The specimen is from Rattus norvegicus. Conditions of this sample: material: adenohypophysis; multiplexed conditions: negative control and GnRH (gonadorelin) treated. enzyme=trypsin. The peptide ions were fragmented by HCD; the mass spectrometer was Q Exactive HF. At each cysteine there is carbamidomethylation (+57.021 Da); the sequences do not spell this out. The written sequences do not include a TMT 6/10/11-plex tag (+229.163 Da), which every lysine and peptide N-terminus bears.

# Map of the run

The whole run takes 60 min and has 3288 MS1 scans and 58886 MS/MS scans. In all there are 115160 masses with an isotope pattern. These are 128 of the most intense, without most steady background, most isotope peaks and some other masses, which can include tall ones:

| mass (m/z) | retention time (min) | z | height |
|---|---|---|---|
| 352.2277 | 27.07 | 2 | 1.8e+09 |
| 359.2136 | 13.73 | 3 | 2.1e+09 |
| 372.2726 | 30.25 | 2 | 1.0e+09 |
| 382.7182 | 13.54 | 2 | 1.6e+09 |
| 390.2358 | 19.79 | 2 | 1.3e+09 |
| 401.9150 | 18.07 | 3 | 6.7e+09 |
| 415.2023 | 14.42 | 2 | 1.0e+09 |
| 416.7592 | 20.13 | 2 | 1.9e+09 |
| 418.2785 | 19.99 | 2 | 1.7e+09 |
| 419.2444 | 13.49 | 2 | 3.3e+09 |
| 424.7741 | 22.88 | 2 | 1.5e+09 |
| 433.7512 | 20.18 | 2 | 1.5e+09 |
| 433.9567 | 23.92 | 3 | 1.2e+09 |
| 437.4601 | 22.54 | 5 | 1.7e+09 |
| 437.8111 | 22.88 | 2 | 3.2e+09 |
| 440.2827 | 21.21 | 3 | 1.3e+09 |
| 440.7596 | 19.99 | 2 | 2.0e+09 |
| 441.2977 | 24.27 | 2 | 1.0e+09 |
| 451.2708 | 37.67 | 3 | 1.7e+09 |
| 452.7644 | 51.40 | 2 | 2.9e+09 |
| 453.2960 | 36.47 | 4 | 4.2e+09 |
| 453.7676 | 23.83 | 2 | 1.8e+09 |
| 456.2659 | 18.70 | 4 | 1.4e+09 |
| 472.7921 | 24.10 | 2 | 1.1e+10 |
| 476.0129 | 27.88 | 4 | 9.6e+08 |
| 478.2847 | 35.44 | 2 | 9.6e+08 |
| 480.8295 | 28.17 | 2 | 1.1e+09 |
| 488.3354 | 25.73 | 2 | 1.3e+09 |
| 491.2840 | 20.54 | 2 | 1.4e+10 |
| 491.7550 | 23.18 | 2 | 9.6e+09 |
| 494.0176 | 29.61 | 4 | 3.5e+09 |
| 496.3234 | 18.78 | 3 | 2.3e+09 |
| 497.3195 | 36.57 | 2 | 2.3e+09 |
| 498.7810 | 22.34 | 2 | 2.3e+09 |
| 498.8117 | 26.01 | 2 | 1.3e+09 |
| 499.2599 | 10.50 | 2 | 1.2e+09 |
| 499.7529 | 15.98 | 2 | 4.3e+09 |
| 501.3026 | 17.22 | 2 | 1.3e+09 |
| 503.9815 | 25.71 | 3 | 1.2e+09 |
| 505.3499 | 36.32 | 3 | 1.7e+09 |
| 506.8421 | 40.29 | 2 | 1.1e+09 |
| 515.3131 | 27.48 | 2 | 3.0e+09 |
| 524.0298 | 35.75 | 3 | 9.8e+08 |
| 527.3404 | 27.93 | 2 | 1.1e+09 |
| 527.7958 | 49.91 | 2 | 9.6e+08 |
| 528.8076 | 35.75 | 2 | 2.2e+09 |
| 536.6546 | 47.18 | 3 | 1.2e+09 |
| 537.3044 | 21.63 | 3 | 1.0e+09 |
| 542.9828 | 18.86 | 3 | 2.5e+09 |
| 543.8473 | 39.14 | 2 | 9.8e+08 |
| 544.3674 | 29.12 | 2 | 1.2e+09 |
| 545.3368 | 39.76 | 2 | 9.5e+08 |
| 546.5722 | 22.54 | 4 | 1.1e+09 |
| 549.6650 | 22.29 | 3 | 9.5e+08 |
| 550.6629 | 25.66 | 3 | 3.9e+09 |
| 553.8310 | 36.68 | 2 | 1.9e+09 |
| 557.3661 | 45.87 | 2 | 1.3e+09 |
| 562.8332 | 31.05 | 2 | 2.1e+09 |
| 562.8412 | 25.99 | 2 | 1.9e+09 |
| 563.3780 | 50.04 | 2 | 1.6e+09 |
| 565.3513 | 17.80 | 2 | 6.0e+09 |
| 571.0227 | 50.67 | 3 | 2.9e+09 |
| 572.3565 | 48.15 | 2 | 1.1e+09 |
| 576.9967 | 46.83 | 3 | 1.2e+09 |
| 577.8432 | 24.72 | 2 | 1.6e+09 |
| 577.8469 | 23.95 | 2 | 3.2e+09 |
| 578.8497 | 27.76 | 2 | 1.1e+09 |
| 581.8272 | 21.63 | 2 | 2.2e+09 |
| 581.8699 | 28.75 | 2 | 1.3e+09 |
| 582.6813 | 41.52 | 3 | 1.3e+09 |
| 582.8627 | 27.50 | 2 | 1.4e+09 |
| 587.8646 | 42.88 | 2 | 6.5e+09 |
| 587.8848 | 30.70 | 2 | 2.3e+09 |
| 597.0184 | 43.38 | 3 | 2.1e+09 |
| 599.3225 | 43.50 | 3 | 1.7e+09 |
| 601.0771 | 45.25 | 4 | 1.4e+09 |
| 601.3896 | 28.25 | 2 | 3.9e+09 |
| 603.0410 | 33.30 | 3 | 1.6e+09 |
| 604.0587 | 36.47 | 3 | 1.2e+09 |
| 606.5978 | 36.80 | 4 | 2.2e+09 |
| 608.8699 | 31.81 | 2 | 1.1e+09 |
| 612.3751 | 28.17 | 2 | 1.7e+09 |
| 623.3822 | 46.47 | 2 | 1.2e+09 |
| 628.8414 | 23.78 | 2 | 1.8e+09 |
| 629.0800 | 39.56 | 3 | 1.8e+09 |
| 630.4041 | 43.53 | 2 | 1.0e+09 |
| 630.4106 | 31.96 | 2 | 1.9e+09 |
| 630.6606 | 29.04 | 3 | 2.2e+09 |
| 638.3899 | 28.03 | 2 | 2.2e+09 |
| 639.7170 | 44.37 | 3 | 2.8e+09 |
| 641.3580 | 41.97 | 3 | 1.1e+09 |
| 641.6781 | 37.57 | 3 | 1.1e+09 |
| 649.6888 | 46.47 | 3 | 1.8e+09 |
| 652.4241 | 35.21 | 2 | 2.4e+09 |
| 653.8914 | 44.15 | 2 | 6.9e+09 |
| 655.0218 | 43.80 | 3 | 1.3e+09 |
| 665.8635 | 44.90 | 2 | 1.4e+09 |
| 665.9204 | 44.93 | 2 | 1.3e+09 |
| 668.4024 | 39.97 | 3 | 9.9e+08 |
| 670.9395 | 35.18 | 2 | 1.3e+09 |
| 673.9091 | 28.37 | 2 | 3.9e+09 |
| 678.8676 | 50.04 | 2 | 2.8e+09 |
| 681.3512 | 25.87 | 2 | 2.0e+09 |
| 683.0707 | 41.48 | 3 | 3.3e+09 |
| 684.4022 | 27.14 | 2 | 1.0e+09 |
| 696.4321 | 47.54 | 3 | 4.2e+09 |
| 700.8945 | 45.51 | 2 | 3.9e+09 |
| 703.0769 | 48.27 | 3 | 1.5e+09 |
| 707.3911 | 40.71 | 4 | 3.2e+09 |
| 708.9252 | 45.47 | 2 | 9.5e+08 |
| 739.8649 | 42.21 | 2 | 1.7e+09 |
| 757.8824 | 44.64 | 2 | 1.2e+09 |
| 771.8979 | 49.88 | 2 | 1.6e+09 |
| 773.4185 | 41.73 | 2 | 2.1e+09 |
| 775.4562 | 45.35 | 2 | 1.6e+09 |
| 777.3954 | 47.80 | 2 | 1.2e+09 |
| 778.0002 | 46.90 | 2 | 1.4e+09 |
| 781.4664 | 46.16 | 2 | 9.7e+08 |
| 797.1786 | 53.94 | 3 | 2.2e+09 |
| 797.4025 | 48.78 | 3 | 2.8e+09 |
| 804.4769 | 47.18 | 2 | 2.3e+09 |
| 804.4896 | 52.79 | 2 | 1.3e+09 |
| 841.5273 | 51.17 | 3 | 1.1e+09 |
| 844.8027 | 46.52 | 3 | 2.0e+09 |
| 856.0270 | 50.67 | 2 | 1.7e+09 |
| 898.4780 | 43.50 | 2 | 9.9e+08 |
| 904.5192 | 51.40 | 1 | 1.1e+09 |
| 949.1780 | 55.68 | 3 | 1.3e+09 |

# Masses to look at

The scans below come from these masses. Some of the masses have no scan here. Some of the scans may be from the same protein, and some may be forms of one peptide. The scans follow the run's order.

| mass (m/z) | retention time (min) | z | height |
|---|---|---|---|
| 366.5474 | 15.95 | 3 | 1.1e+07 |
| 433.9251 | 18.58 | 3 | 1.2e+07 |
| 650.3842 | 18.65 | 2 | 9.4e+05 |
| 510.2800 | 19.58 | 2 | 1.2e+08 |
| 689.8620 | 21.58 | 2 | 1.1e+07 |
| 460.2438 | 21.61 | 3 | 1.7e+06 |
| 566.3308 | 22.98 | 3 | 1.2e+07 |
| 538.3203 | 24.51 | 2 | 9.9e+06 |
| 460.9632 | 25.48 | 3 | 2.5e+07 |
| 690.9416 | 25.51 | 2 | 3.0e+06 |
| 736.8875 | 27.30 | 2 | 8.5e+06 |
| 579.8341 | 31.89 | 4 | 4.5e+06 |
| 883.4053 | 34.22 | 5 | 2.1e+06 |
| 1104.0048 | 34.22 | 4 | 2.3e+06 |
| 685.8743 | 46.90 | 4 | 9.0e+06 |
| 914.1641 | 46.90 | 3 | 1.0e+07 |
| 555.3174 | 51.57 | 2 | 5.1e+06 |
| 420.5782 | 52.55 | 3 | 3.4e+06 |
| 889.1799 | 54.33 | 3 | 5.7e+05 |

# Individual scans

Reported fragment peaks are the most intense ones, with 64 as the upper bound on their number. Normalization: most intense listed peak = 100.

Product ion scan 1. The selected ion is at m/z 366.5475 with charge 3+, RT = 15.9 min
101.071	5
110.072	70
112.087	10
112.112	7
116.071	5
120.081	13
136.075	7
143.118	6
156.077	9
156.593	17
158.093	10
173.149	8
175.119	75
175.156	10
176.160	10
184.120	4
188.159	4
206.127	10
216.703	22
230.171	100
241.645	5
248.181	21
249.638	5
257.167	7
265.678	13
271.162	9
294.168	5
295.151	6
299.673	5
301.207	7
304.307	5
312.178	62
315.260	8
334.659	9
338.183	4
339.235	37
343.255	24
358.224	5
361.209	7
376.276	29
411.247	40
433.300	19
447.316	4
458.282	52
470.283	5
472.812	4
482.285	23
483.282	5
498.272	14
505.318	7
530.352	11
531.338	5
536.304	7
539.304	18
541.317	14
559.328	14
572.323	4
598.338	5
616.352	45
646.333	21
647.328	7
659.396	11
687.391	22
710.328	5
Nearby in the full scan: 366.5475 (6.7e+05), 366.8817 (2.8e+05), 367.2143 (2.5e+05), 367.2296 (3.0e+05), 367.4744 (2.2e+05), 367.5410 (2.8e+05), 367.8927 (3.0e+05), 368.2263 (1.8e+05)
Peaks accounted for:
110.072  Imm-H
112.087  Imm-R-NH3
156.593  y2(2+)
158.093  y1-NH3
175.119  y1
206.127  y3(2+)
230.171  intact tag
241.645  y4(2+)
294.168  y2-H2O
295.151  y2-NH3
312.178  y2
315.260  a1
343.255  b1
411.247  y3
458.282  b2
482.285  y4
531.338  a3
539.304  y5
541.317  b3-H2O
559.328  b3
598.338  b4-H2O
616.352  b4
659.396  a5
687.391  b5
Best candidate: LDTGAVHR
Confidence in the match: 99%
From: RCG60860 (Ado, A6JKV8)

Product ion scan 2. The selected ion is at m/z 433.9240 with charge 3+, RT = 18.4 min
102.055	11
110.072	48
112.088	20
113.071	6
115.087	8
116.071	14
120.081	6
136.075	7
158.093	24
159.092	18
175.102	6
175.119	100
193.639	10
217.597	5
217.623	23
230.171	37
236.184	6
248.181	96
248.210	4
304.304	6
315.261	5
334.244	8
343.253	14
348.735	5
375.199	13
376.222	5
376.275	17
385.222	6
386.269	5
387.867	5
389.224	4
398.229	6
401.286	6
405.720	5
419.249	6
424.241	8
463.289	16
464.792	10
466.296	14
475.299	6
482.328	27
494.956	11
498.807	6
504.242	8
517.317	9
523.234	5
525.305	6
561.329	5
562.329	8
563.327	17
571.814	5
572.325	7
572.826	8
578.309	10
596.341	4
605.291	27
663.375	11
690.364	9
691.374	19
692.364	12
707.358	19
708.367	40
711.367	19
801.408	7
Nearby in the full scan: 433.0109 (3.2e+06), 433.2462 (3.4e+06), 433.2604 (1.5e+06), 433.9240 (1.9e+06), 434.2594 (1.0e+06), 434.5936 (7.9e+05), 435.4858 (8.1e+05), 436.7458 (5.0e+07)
Peaks accounted for:
102.055  Imm-E
112.088  Imm-R-NH3
158.093  y1-NH3
175.119  y1
193.639  b1(2+)
230.171  intact tag
375.199  y3
386.269  b1
463.289  b6(2+)
482.328  b2-NH3
498.807  b7(2+)
504.242  y4
563.327  b8(2+)
605.291  y5
801.408  y7
Best candidate: RLPVTEAER
Confidence in the match: 99%
From: Torsin-1A-interacting protein 2 (Tor1aip2, Q6P752)

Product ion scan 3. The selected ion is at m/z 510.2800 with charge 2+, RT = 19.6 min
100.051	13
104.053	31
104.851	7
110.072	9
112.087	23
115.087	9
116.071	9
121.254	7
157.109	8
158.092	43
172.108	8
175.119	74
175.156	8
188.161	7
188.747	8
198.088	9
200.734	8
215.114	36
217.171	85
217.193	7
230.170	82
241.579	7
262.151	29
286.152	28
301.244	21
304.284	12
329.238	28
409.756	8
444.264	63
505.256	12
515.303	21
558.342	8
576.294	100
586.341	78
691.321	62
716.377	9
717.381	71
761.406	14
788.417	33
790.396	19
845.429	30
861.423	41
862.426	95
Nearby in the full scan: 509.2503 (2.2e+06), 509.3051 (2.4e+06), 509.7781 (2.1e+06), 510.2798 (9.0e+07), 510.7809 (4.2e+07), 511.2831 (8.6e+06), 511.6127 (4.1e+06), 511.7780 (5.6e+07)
Peaks accounted for:
104.053  Imm-M
112.087  Imm-R-NH3
157.109  y1-H2O
158.092  y1-NH3
175.119  y1
215.114  y2-NH3
230.170  intact tag
286.152  y3-NH3
301.244  a1
329.238  b1
444.264  b2
505.256  y5
515.303  b3
558.342  a4
576.294  y6
586.341  b4
691.321  y7
717.381  b5
788.417  b6
845.429  b7
Best candidate: VDAAMAGR
Confidence in the match: 99%
From: Aa1018 (Vtn, Q7TQ11)

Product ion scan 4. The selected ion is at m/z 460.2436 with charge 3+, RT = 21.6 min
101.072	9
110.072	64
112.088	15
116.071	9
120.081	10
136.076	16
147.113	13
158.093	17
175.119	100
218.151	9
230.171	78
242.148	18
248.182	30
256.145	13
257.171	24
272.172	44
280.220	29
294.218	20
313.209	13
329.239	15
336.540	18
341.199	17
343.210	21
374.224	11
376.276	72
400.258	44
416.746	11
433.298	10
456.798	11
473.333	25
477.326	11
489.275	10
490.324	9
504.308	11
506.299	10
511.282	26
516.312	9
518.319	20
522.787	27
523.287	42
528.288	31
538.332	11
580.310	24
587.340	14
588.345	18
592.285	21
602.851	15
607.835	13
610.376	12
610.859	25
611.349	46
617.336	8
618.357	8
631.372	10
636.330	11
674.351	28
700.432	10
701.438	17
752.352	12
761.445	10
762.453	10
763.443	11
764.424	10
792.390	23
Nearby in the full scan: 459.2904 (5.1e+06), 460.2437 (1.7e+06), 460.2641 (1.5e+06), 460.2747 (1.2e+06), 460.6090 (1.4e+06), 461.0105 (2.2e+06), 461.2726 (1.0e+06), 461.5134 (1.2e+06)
Peaks accounted for:
101.072  Imm-Q
112.088  Imm-R-NH3
158.093  y1-NH3
175.119  y1
230.171  intact tag
329.239  b1
489.275  b2
528.288  y5-CH4SO
592.285  y5
617.336  b3
674.351  b4
Best candidate: VCQGIGM[Oxidation]VNR
Confidence in the match: 90%
From: Peptidyl-prolyl cis-trans isomerase (Ppil1, Q4KLI4)

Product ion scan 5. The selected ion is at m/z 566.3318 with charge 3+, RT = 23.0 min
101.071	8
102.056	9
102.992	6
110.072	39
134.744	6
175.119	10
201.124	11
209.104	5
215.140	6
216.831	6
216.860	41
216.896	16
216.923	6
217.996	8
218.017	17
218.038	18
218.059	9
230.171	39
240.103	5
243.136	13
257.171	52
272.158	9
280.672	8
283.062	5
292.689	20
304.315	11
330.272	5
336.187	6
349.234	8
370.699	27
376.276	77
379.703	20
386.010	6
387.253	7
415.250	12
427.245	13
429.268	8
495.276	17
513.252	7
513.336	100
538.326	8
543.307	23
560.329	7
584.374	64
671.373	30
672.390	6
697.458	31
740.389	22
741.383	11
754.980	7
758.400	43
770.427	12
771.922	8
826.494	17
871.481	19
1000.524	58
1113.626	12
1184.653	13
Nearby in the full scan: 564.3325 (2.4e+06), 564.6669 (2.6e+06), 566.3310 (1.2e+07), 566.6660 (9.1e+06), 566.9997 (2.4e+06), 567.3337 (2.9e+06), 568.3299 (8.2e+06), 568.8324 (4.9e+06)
Peaks accounted for:
101.071  Imm-Q
102.056  Imm-E
110.072  Imm-H
201.124  internal SL
209.104  internal AH
215.140  internal LE-CO
230.171  intact tag
243.136  internal LE
257.171  y2(2+)
292.689  y3(2+)
349.234  y4(2+)
376.276  y1
387.253  a2
415.250  b2
513.336  y2
543.307  b3
560.329  parent-H2O(3+)
584.374  y3
671.373  b4
697.458  y4
740.389  b5-H2O
741.383  b5-NH3
758.400  b5
826.494  y5
871.481  b6
1000.524  b7
1113.626  b8
1184.653  b9
Best candidate: GQQQSLELAHK
Confidence in the match: 99%
From: Zinc finger, DBF-type containing 2 (Zdbf2, D4A582)

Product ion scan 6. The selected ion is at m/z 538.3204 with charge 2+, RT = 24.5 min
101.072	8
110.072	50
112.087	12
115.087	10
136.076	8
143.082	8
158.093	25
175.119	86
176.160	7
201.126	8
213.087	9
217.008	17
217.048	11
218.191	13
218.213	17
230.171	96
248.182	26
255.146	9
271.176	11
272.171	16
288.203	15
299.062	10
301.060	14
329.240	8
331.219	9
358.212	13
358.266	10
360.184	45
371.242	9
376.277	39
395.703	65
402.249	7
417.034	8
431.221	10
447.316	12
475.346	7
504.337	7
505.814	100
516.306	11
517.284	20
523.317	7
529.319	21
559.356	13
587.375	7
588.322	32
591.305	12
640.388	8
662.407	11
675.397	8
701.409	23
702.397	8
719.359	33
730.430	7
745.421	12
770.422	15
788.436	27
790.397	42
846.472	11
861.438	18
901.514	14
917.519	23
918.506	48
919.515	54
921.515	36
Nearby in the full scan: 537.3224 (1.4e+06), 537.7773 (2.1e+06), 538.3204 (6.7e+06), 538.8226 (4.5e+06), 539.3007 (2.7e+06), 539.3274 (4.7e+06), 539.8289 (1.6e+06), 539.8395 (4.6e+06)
Peaks accounted for:
112.087  Imm-R-NH3
158.093  y1-NH3
175.119  y1
230.171  intact tag
271.176  y2-NH3
288.203  y2
331.219  b1
358.212  y3-NH3
517.284  b3
529.319  parent-H2O(2+)
559.356  y5
588.322  b4
701.409  b5
745.421  y7
770.422  b6-H2O
788.436  b6
901.514  b7
Best candidate: TGEAISLR
Confidence in the match: 80%
From: Zinc finger, DBF-type containing 2 (Zdbf2, D4A582), if the peptide is right

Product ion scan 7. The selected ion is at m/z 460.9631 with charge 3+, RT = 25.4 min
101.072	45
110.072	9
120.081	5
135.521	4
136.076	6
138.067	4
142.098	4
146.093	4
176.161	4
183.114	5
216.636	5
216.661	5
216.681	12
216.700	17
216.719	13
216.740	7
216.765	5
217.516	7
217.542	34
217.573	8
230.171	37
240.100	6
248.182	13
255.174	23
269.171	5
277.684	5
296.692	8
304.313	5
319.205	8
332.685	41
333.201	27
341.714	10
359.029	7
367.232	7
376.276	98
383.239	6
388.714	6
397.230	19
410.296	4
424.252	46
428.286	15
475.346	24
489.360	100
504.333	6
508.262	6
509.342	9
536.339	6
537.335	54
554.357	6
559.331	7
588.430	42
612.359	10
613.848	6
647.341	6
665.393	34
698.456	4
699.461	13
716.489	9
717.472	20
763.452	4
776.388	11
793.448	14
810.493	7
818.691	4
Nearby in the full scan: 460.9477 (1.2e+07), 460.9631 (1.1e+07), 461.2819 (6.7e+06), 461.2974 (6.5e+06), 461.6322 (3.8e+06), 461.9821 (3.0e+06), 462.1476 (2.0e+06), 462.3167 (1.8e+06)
Peaks accounted for:
101.072  Imm-Q
110.072  Imm-H
230.171  intact tag
269.171  b3(2+)
333.201  b4(2+)
367.232  b1
376.276  y1
388.714  b5-NH3(2+)
397.230  b5(2+)
424.252  b2
489.360  y2
509.342  a3
537.335  b3
588.430  y3
665.393  b4
699.461  y4-NH3
716.489  y4
793.448  b5
Best candidate: HGIQQVLK
Confidence in the match: 99%
From: cAMP-dependent protein kinase type I-beta regulatory subunit (Prkar1b, P81377)

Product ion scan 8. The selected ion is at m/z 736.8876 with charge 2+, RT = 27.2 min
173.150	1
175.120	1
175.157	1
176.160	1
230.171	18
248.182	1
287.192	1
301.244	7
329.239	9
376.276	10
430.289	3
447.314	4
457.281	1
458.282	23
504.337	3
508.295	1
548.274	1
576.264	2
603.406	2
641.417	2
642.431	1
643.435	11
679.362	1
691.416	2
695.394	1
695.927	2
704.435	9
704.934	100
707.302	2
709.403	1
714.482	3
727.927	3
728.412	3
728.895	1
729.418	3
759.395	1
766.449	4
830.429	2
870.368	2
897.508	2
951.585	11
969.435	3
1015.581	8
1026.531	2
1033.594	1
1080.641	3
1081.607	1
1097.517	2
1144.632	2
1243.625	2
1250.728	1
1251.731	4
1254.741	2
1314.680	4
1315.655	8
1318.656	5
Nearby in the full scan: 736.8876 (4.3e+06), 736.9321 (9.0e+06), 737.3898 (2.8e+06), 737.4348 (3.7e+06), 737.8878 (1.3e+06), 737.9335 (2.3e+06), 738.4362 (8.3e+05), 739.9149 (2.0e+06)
Peaks accounted for:
230.171  intact tag
287.192  b1
376.276  y1
504.337  y2
548.274  a3
576.264  b3
603.406  y3
707.302  b4
870.368  b5
897.508  y5
969.435  b6
1026.531  y6
1097.517  b7
Best candidate: GCEMYVQK
Confidence in the match: 90%
From: cAMP-dependent protein kinase type I-beta regulatory subunit (Prkar1b, P81377)
Apparently also in the isolation window: VEPGM[Oxidation]APVAK (2+, m/z 736.93): y2 447.314, b2 458.282, y4 643.435, b5 759.395, b6 830.429, y8 1015.581

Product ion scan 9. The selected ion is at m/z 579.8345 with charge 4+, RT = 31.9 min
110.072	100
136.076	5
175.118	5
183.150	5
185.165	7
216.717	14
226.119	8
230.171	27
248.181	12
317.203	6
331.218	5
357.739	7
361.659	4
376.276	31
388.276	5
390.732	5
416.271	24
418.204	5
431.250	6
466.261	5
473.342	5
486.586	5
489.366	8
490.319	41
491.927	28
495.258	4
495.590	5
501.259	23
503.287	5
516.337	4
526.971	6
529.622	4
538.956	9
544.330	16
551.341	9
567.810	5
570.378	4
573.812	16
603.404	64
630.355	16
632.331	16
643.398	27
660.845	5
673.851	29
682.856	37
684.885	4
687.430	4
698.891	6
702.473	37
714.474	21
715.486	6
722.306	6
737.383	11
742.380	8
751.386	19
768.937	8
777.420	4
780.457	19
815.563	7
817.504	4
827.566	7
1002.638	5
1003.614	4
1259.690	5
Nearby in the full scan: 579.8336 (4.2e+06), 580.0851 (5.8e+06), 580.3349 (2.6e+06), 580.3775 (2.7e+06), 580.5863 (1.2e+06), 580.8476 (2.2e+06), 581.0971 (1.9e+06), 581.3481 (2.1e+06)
Peaks accounted for:
110.072  Imm-H
226.119  internal PQ
230.171  intact tag
317.203  b1
376.276  y1
390.732  b5(2+)
431.250  b2
490.319  y2
501.259  b11(3+)
503.287  b7(2+)
516.337  a3
538.956  b12(3+)
544.330  b3
567.810  b8(2+)
603.404  y3
632.331  b9(2+)
643.398  b4
673.851  b10-H2O(2+)
682.856  b10(2+)
702.473  y4
722.306  internal PQEETH
742.380  b11-H2O(2+)
751.386  b11(2+)
768.937  y11(2+)
780.457  b5
815.563  y5
Best candidate: SNIVHPQEETHLVLNK
Confidence in the match: 99%
From: Zinc finger, DBF-type containing 2 (Zdbf2, D4A582)

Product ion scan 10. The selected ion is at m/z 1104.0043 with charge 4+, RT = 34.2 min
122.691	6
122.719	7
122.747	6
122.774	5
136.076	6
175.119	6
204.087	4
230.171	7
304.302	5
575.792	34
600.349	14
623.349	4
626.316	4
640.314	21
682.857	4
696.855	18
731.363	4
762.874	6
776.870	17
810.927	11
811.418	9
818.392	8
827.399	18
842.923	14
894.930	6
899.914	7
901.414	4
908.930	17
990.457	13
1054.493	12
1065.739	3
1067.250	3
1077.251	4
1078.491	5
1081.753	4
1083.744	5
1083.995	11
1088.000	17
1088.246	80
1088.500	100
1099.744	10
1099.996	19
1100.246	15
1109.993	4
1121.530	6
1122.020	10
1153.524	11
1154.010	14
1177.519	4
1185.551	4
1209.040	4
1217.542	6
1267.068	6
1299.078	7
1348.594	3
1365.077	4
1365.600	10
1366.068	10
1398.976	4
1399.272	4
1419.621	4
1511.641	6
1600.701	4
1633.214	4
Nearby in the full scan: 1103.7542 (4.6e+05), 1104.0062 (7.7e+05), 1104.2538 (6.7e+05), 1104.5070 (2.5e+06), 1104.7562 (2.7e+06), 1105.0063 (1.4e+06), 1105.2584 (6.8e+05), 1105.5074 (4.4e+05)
Peaks accounted for:
136.076  Imm-Y
175.119  y1
230.171  intact tag
575.792  b5(2+)
600.349  y5
623.349  y8(2+)
640.314  b6(2+)
696.855  b7(2+)
776.870  b8(2+)
810.927  y11-CH4SO(2+)
818.392  b9-H2O(2+)
827.399  b9(2+)
842.923  y11(2+)
899.914  b10-H2O(2+)
908.930  b10(2+)
990.457  b11(2+)
1054.493  b12(2+)
1088.000  parent-CH4SO(4+)
1088.246  parent-CH4SO(4+)+i
1088.500  parent-CH4SO(4+)+2i
1099.744  parent-NH3(4+)
1099.996  parent-NH3(4+)+i
1100.246  parent-NH3(4+)+2i
1109.993  y15(2+)
1153.524  y16(2+)
1185.551  y17-CH4SO(2+)
1209.040  y17-NH3(2+)
1217.542  y17(2+)
1299.078  y18(2+)
1365.077  b17(2+)
1511.641  b19-NH3(2+)
Best candidate: KCQCDELCTYYQSCCVDYM[Oxidation]EQCKPQVTR
Confidence in the match: 90%
From: Aa1018 (Vtn, Q7TQ11)

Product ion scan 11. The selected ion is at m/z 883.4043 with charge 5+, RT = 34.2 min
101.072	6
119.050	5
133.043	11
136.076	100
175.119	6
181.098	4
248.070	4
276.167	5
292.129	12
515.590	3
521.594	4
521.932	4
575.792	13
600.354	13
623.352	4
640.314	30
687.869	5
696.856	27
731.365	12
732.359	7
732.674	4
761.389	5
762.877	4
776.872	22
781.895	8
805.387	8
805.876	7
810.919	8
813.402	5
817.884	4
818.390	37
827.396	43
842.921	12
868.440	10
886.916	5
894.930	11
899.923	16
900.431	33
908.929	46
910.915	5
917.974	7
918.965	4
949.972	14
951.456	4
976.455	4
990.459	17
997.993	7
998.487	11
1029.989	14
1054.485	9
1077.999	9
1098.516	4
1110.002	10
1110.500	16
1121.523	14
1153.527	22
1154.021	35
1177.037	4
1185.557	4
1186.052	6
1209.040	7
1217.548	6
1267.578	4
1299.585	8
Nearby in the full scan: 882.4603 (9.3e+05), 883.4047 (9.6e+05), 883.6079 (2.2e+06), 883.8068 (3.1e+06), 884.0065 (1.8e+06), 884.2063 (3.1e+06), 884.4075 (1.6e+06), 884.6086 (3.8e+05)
Same neutral mass as scan 10, in a different charge state and at about the same time. The peaks in common include that scan's b12(2+), y1, y5, y8(2+), y11(2+), y15(2+), y16(2+) and y17(2+).
Peaks accounted for:
101.072  Imm-Q
133.043  Imm-C(cam)
136.076  Imm-Y
175.119  y1
248.070  internal SC
276.167  y2
292.129  internal YQ
575.792  b5(2+)
600.354  y5
623.352  y8(2+)
640.314  b6(2+)
687.869  y9(2+)
696.856  b7(2+)
761.389  y10(2+)
776.872  b8(2+)
810.919  y11-CH4SO(2+)
818.390  b9-H2O(2+)
827.396  b9(2+)
842.921  y11(2+)
868.440  y12-CH4SO(2+)
899.923  b10-H2O(2+)
900.431  y12(2+)
908.929  b10(2+)
917.974  y13-CH4SO(2+)
949.972  y13(2+)
990.459  b11(2+)
997.993  y14-CH4SO(2+)
998.487  y14-CH4SO(2+)+i
1029.989  y14(2+)
1054.485  b12(2+)
1077.999  y15-CH4SO(2+)
1110.002  y15(2+)
1110.500  y15(2+)+i
1121.523  y16-CH4SO(2+)
1153.527  y16(2+)
1154.021  y16(2+)+i
1209.040  y17-NH3(2+)
1217.548  y17(2+)
Best candidate: KCQCDELCTYYQSCCVDYM[Oxidation]EQCKPQVTR
Confidence in the match: 99%
From: Aa1018 (Vtn, Q7TQ11)

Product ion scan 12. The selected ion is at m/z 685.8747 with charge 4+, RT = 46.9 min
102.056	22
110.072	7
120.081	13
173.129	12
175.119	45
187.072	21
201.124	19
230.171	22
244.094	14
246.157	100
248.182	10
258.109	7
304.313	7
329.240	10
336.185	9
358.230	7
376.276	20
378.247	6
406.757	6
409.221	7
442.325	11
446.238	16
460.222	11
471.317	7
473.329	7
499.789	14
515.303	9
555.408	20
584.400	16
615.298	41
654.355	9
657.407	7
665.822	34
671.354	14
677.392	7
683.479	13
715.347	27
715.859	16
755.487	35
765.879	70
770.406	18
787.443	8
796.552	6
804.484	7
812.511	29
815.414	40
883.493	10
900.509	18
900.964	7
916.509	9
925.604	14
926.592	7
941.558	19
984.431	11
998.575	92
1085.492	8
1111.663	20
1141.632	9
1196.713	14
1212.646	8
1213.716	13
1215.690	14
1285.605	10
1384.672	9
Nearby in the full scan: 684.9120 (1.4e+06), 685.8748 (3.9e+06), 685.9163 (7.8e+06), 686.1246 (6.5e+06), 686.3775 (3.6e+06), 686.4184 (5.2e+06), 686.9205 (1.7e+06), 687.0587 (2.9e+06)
Peaks accounted for:
102.056  Imm-E
173.129  internal VT-CO
175.119  y1
187.072  internal GE
201.124  internal VT
230.171  intact tag
244.094  internal GEG
246.157  y2
258.109  internal EAG
329.240  b1
336.185  y6(2+)
442.325  b2
555.408  b3
615.298  y12(2+)
665.822  y13(2+)
671.354  y6
755.487  b5
765.879  y15(2+)
812.511  b6
815.414  y16(2+)
941.558  b7
998.575  b8
1111.663  b9
Best candidate: VLLEAGEGLVTVTPTTGSDGRPDAR
Confidence in the match: 99%
From: Dipeptidyl peptidase 3 (Dpp3, O55096)

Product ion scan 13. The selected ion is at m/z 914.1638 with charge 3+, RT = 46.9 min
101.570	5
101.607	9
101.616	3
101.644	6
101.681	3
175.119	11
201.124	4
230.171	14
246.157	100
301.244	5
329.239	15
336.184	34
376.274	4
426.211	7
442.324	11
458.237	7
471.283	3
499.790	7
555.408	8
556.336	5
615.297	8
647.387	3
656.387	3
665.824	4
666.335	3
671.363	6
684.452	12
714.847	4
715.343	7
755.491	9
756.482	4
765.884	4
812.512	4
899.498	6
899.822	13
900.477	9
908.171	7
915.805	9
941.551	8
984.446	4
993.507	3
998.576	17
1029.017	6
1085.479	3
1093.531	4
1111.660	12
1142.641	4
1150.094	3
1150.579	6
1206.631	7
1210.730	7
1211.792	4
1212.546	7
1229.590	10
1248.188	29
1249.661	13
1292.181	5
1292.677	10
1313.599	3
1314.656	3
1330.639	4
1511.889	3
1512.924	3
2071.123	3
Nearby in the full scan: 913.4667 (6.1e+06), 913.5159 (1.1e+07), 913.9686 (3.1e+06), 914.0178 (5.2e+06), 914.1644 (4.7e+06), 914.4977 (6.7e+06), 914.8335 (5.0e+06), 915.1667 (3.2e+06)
The same neutral mass as scan 12, at another charge and at about the same time. The peaks in common include scan 12's b9, y1, y2, y6, y6(2+), y12(2+), y13(2+) and y15(2+).
Peaks accounted for:
175.119  y1
201.124  internal VT
230.171  intact tag
246.157  y2
301.244  a1
329.239  b1
336.184  y6(2+)
426.211  internal DGRP
442.324  b2
458.237  y4
555.408  b3
615.297  y12(2+)
665.824  y13(2+)
671.363  y6
684.452  b4
755.491  b5
765.884  y15(2+)
812.512  b6
900.477  y18(2+)
908.171  parent-H2O(3+)
941.551  b7
993.507  y20(2+)
998.576  b8
1029.017  y21(2+)
1093.531  y22(2+)
1111.660  b9
1150.094  y23(2+)
1206.631  y24(2+)
1210.730  b10
1229.590  y12
1313.599  y13-NH3
1330.639  y13
1511.889  b13
Best candidate: VLLEAGEGLVTVTPTTGSDGRPDAR
Confidence in the match: 99%
From: Dipeptidyl peptidase 3 (Dpp3, O55096)

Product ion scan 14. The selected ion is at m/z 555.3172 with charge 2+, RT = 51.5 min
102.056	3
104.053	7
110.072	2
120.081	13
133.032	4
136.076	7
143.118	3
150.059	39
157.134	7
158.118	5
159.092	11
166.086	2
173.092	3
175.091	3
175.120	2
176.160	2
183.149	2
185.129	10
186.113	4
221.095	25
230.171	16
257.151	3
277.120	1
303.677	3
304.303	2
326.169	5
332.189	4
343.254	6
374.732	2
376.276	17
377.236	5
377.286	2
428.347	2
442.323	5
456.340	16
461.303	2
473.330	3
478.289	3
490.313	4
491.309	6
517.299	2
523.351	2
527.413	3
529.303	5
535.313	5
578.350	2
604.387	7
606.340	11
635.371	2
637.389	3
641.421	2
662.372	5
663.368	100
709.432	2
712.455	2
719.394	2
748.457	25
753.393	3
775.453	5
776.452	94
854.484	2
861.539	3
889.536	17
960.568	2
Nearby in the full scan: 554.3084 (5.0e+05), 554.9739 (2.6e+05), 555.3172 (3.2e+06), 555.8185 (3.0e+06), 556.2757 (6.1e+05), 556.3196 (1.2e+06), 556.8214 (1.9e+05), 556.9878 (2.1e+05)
Peaks accounted for:
104.053  Imm-M
120.081  Imm-F
150.059  y1
157.134  internal LA-CO
185.129  internal LA
221.095  y2
230.171  intact tag
377.236  b1
478.289  b2
517.299  b3-H2O
535.313  b3
578.350  a4
606.340  b4
635.371  a5
663.368  b5
748.457  a6
776.452  b6
861.539  a7
889.536  b7
960.568  b8
Best candidate: FTGAGILAM
Confidence in the match: 99%
From: Peptidyl-prolyl cis-trans isomerase (Ppil1, Q4KLI4)

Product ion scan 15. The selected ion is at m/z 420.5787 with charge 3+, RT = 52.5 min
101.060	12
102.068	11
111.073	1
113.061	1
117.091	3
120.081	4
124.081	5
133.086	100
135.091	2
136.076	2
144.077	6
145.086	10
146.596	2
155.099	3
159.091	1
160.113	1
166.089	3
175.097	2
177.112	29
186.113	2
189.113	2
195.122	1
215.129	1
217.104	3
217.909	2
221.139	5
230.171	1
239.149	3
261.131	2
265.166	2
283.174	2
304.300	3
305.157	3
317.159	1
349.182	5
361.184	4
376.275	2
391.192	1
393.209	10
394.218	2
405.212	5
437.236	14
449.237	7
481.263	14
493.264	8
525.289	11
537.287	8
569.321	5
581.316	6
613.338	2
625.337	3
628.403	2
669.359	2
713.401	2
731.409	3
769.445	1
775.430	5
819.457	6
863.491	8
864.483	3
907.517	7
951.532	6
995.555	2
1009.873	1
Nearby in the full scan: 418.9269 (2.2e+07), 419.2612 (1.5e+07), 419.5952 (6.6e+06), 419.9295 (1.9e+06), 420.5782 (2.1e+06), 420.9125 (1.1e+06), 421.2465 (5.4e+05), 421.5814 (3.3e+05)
Peaks accounted for:
230.171  intact tag
376.275  y1
669.359  b4
819.457  y5
Best candidate: NPPMQSK
Confidence in the match: 35%
From: Arachidonate 12-lipoxygenase, 12R-type (Alox12b, Q2KMM4), if the peptide is right

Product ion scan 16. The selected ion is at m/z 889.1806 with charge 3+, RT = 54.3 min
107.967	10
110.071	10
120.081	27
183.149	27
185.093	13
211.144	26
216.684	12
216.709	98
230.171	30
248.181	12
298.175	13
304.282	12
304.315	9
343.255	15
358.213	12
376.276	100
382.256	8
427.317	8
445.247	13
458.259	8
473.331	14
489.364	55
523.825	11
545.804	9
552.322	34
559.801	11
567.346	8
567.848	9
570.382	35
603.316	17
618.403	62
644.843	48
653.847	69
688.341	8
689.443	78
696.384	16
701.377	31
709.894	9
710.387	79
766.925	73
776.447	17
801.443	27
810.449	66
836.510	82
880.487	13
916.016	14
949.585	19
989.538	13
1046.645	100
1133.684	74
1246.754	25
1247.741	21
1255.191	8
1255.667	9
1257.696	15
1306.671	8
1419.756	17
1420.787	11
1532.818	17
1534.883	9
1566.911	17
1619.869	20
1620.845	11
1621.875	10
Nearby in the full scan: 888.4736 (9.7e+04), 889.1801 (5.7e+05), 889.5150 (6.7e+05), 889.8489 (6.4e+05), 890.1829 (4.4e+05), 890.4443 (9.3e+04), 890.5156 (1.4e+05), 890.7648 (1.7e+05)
Peaks accounted for:
120.081  Imm-F
183.149  internal PL-CO
185.093  internal SP
211.144  internal PL
230.171  intact tag
298.175  internal ISP
358.213  internal PLF
376.276  y1
445.247  internal SPLF
489.364  y2
523.825  y7(2+)
559.801  b7(2+)
567.346  y8(2+)
567.848  y8(2+)+i
603.316  b8(2+)
618.403  y3
644.843  b9-H2O(2+)
653.847  b9(2+)
689.443  y4
701.377  b10-H2O(2+)
710.387  b10(2+)
766.925  b11(2+)
801.443  b12-H2O(2+)
810.449  b12(2+)
836.510  y5
949.585  y6
1046.645  y7
1133.684  y8
1246.754  y9
1306.671  b9
1419.756  b10
1532.818  b11
1619.869  b12
Best candidate: RPFSQCLSTIISPLFAELK
Confidence in the match: 99%
From: Serine/threonine-protein kinase 24 (Stk24, B0LT89)

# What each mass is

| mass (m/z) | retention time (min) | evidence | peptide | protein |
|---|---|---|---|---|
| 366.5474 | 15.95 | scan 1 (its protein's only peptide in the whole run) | LDTGAVHR | Ado (rests on one peptide) |
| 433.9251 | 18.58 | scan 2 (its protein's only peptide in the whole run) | RLPVTEAER | Tor1aip2 (rests on one peptide) |
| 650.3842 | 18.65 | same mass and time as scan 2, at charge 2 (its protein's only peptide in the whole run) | RLPVTEAER | Tor1aip2 (rests on one peptide) |
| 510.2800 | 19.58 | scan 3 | VDAAMAGR | Vtn |
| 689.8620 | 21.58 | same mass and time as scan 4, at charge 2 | VCQGIGM[Oxidation]VNR | Ppil1 |
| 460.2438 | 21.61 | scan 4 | VCQGIGM[Oxidation]VNR | Ppil1 |
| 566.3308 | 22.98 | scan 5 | GQQQSLELAHK | Zdbf2 |
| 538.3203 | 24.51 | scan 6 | TGEAISLR (uncertain) | Zdbf2, if the peptide is right |
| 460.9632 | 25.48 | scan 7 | HGIQQVLK | Prkar1b |
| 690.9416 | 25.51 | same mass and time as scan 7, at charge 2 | HGIQQVLK | Prkar1b |
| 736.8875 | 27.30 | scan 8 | GCEMYVQK | Prkar1b |
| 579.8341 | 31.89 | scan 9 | SNIVHPQEETHLVLNK | Zdbf2 |
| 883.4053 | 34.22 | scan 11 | KCQCDELCTYYQSCCVDYM[Oxidation]EQCKPQVTR | Vtn |
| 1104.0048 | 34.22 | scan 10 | KCQCDELCTYYQSCCVDYM[Oxidation]EQCKPQVTR | Vtn |
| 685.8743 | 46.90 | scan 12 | VLLEAGEGLVTVTPTTGSDGRPDAR | Dpp3 |
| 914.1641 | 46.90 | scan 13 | VLLEAGEGLVTVTPTTGSDGRPDAR | Dpp3 |
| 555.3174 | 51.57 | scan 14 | FTGAGILAM | Ppil1 |
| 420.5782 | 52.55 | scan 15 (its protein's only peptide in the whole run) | NPPMQSK (only a guess) | Alox12b, if the peptide is right (rests on one peptide) |
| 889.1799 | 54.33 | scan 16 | RPFSQCLSTIISPLFAELK | Stk24 |

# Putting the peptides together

- Scans 3, 10 and 11: 2 peptides of Aa1018 (Vtn, Q7TQ11). These scans cover residues 37-64 and 356-363 of its 490 residues.
- Scans 4 and 14: 2 peptides of Peptidyl-prolyl cis-trans isomerase (Ppil1, Q4KLI4). These scans cover residues 92-100 and 132-141 of its 166 residues.
- Scans 5 and 9: 2 peptides of Zinc finger, DBF-type containing 2 (Zdbf2, D4A582). These scans cover residues 147-157 and 332-347 of its 2376 residues. Scan 6 may belong here too.
- Scans 7 and 8: 2 peptides of cAMP-dependent protein kinase type I-beta regulatory subunit (Prkar1b, P81377). These scans cover residues 17-32 of its 381 residues.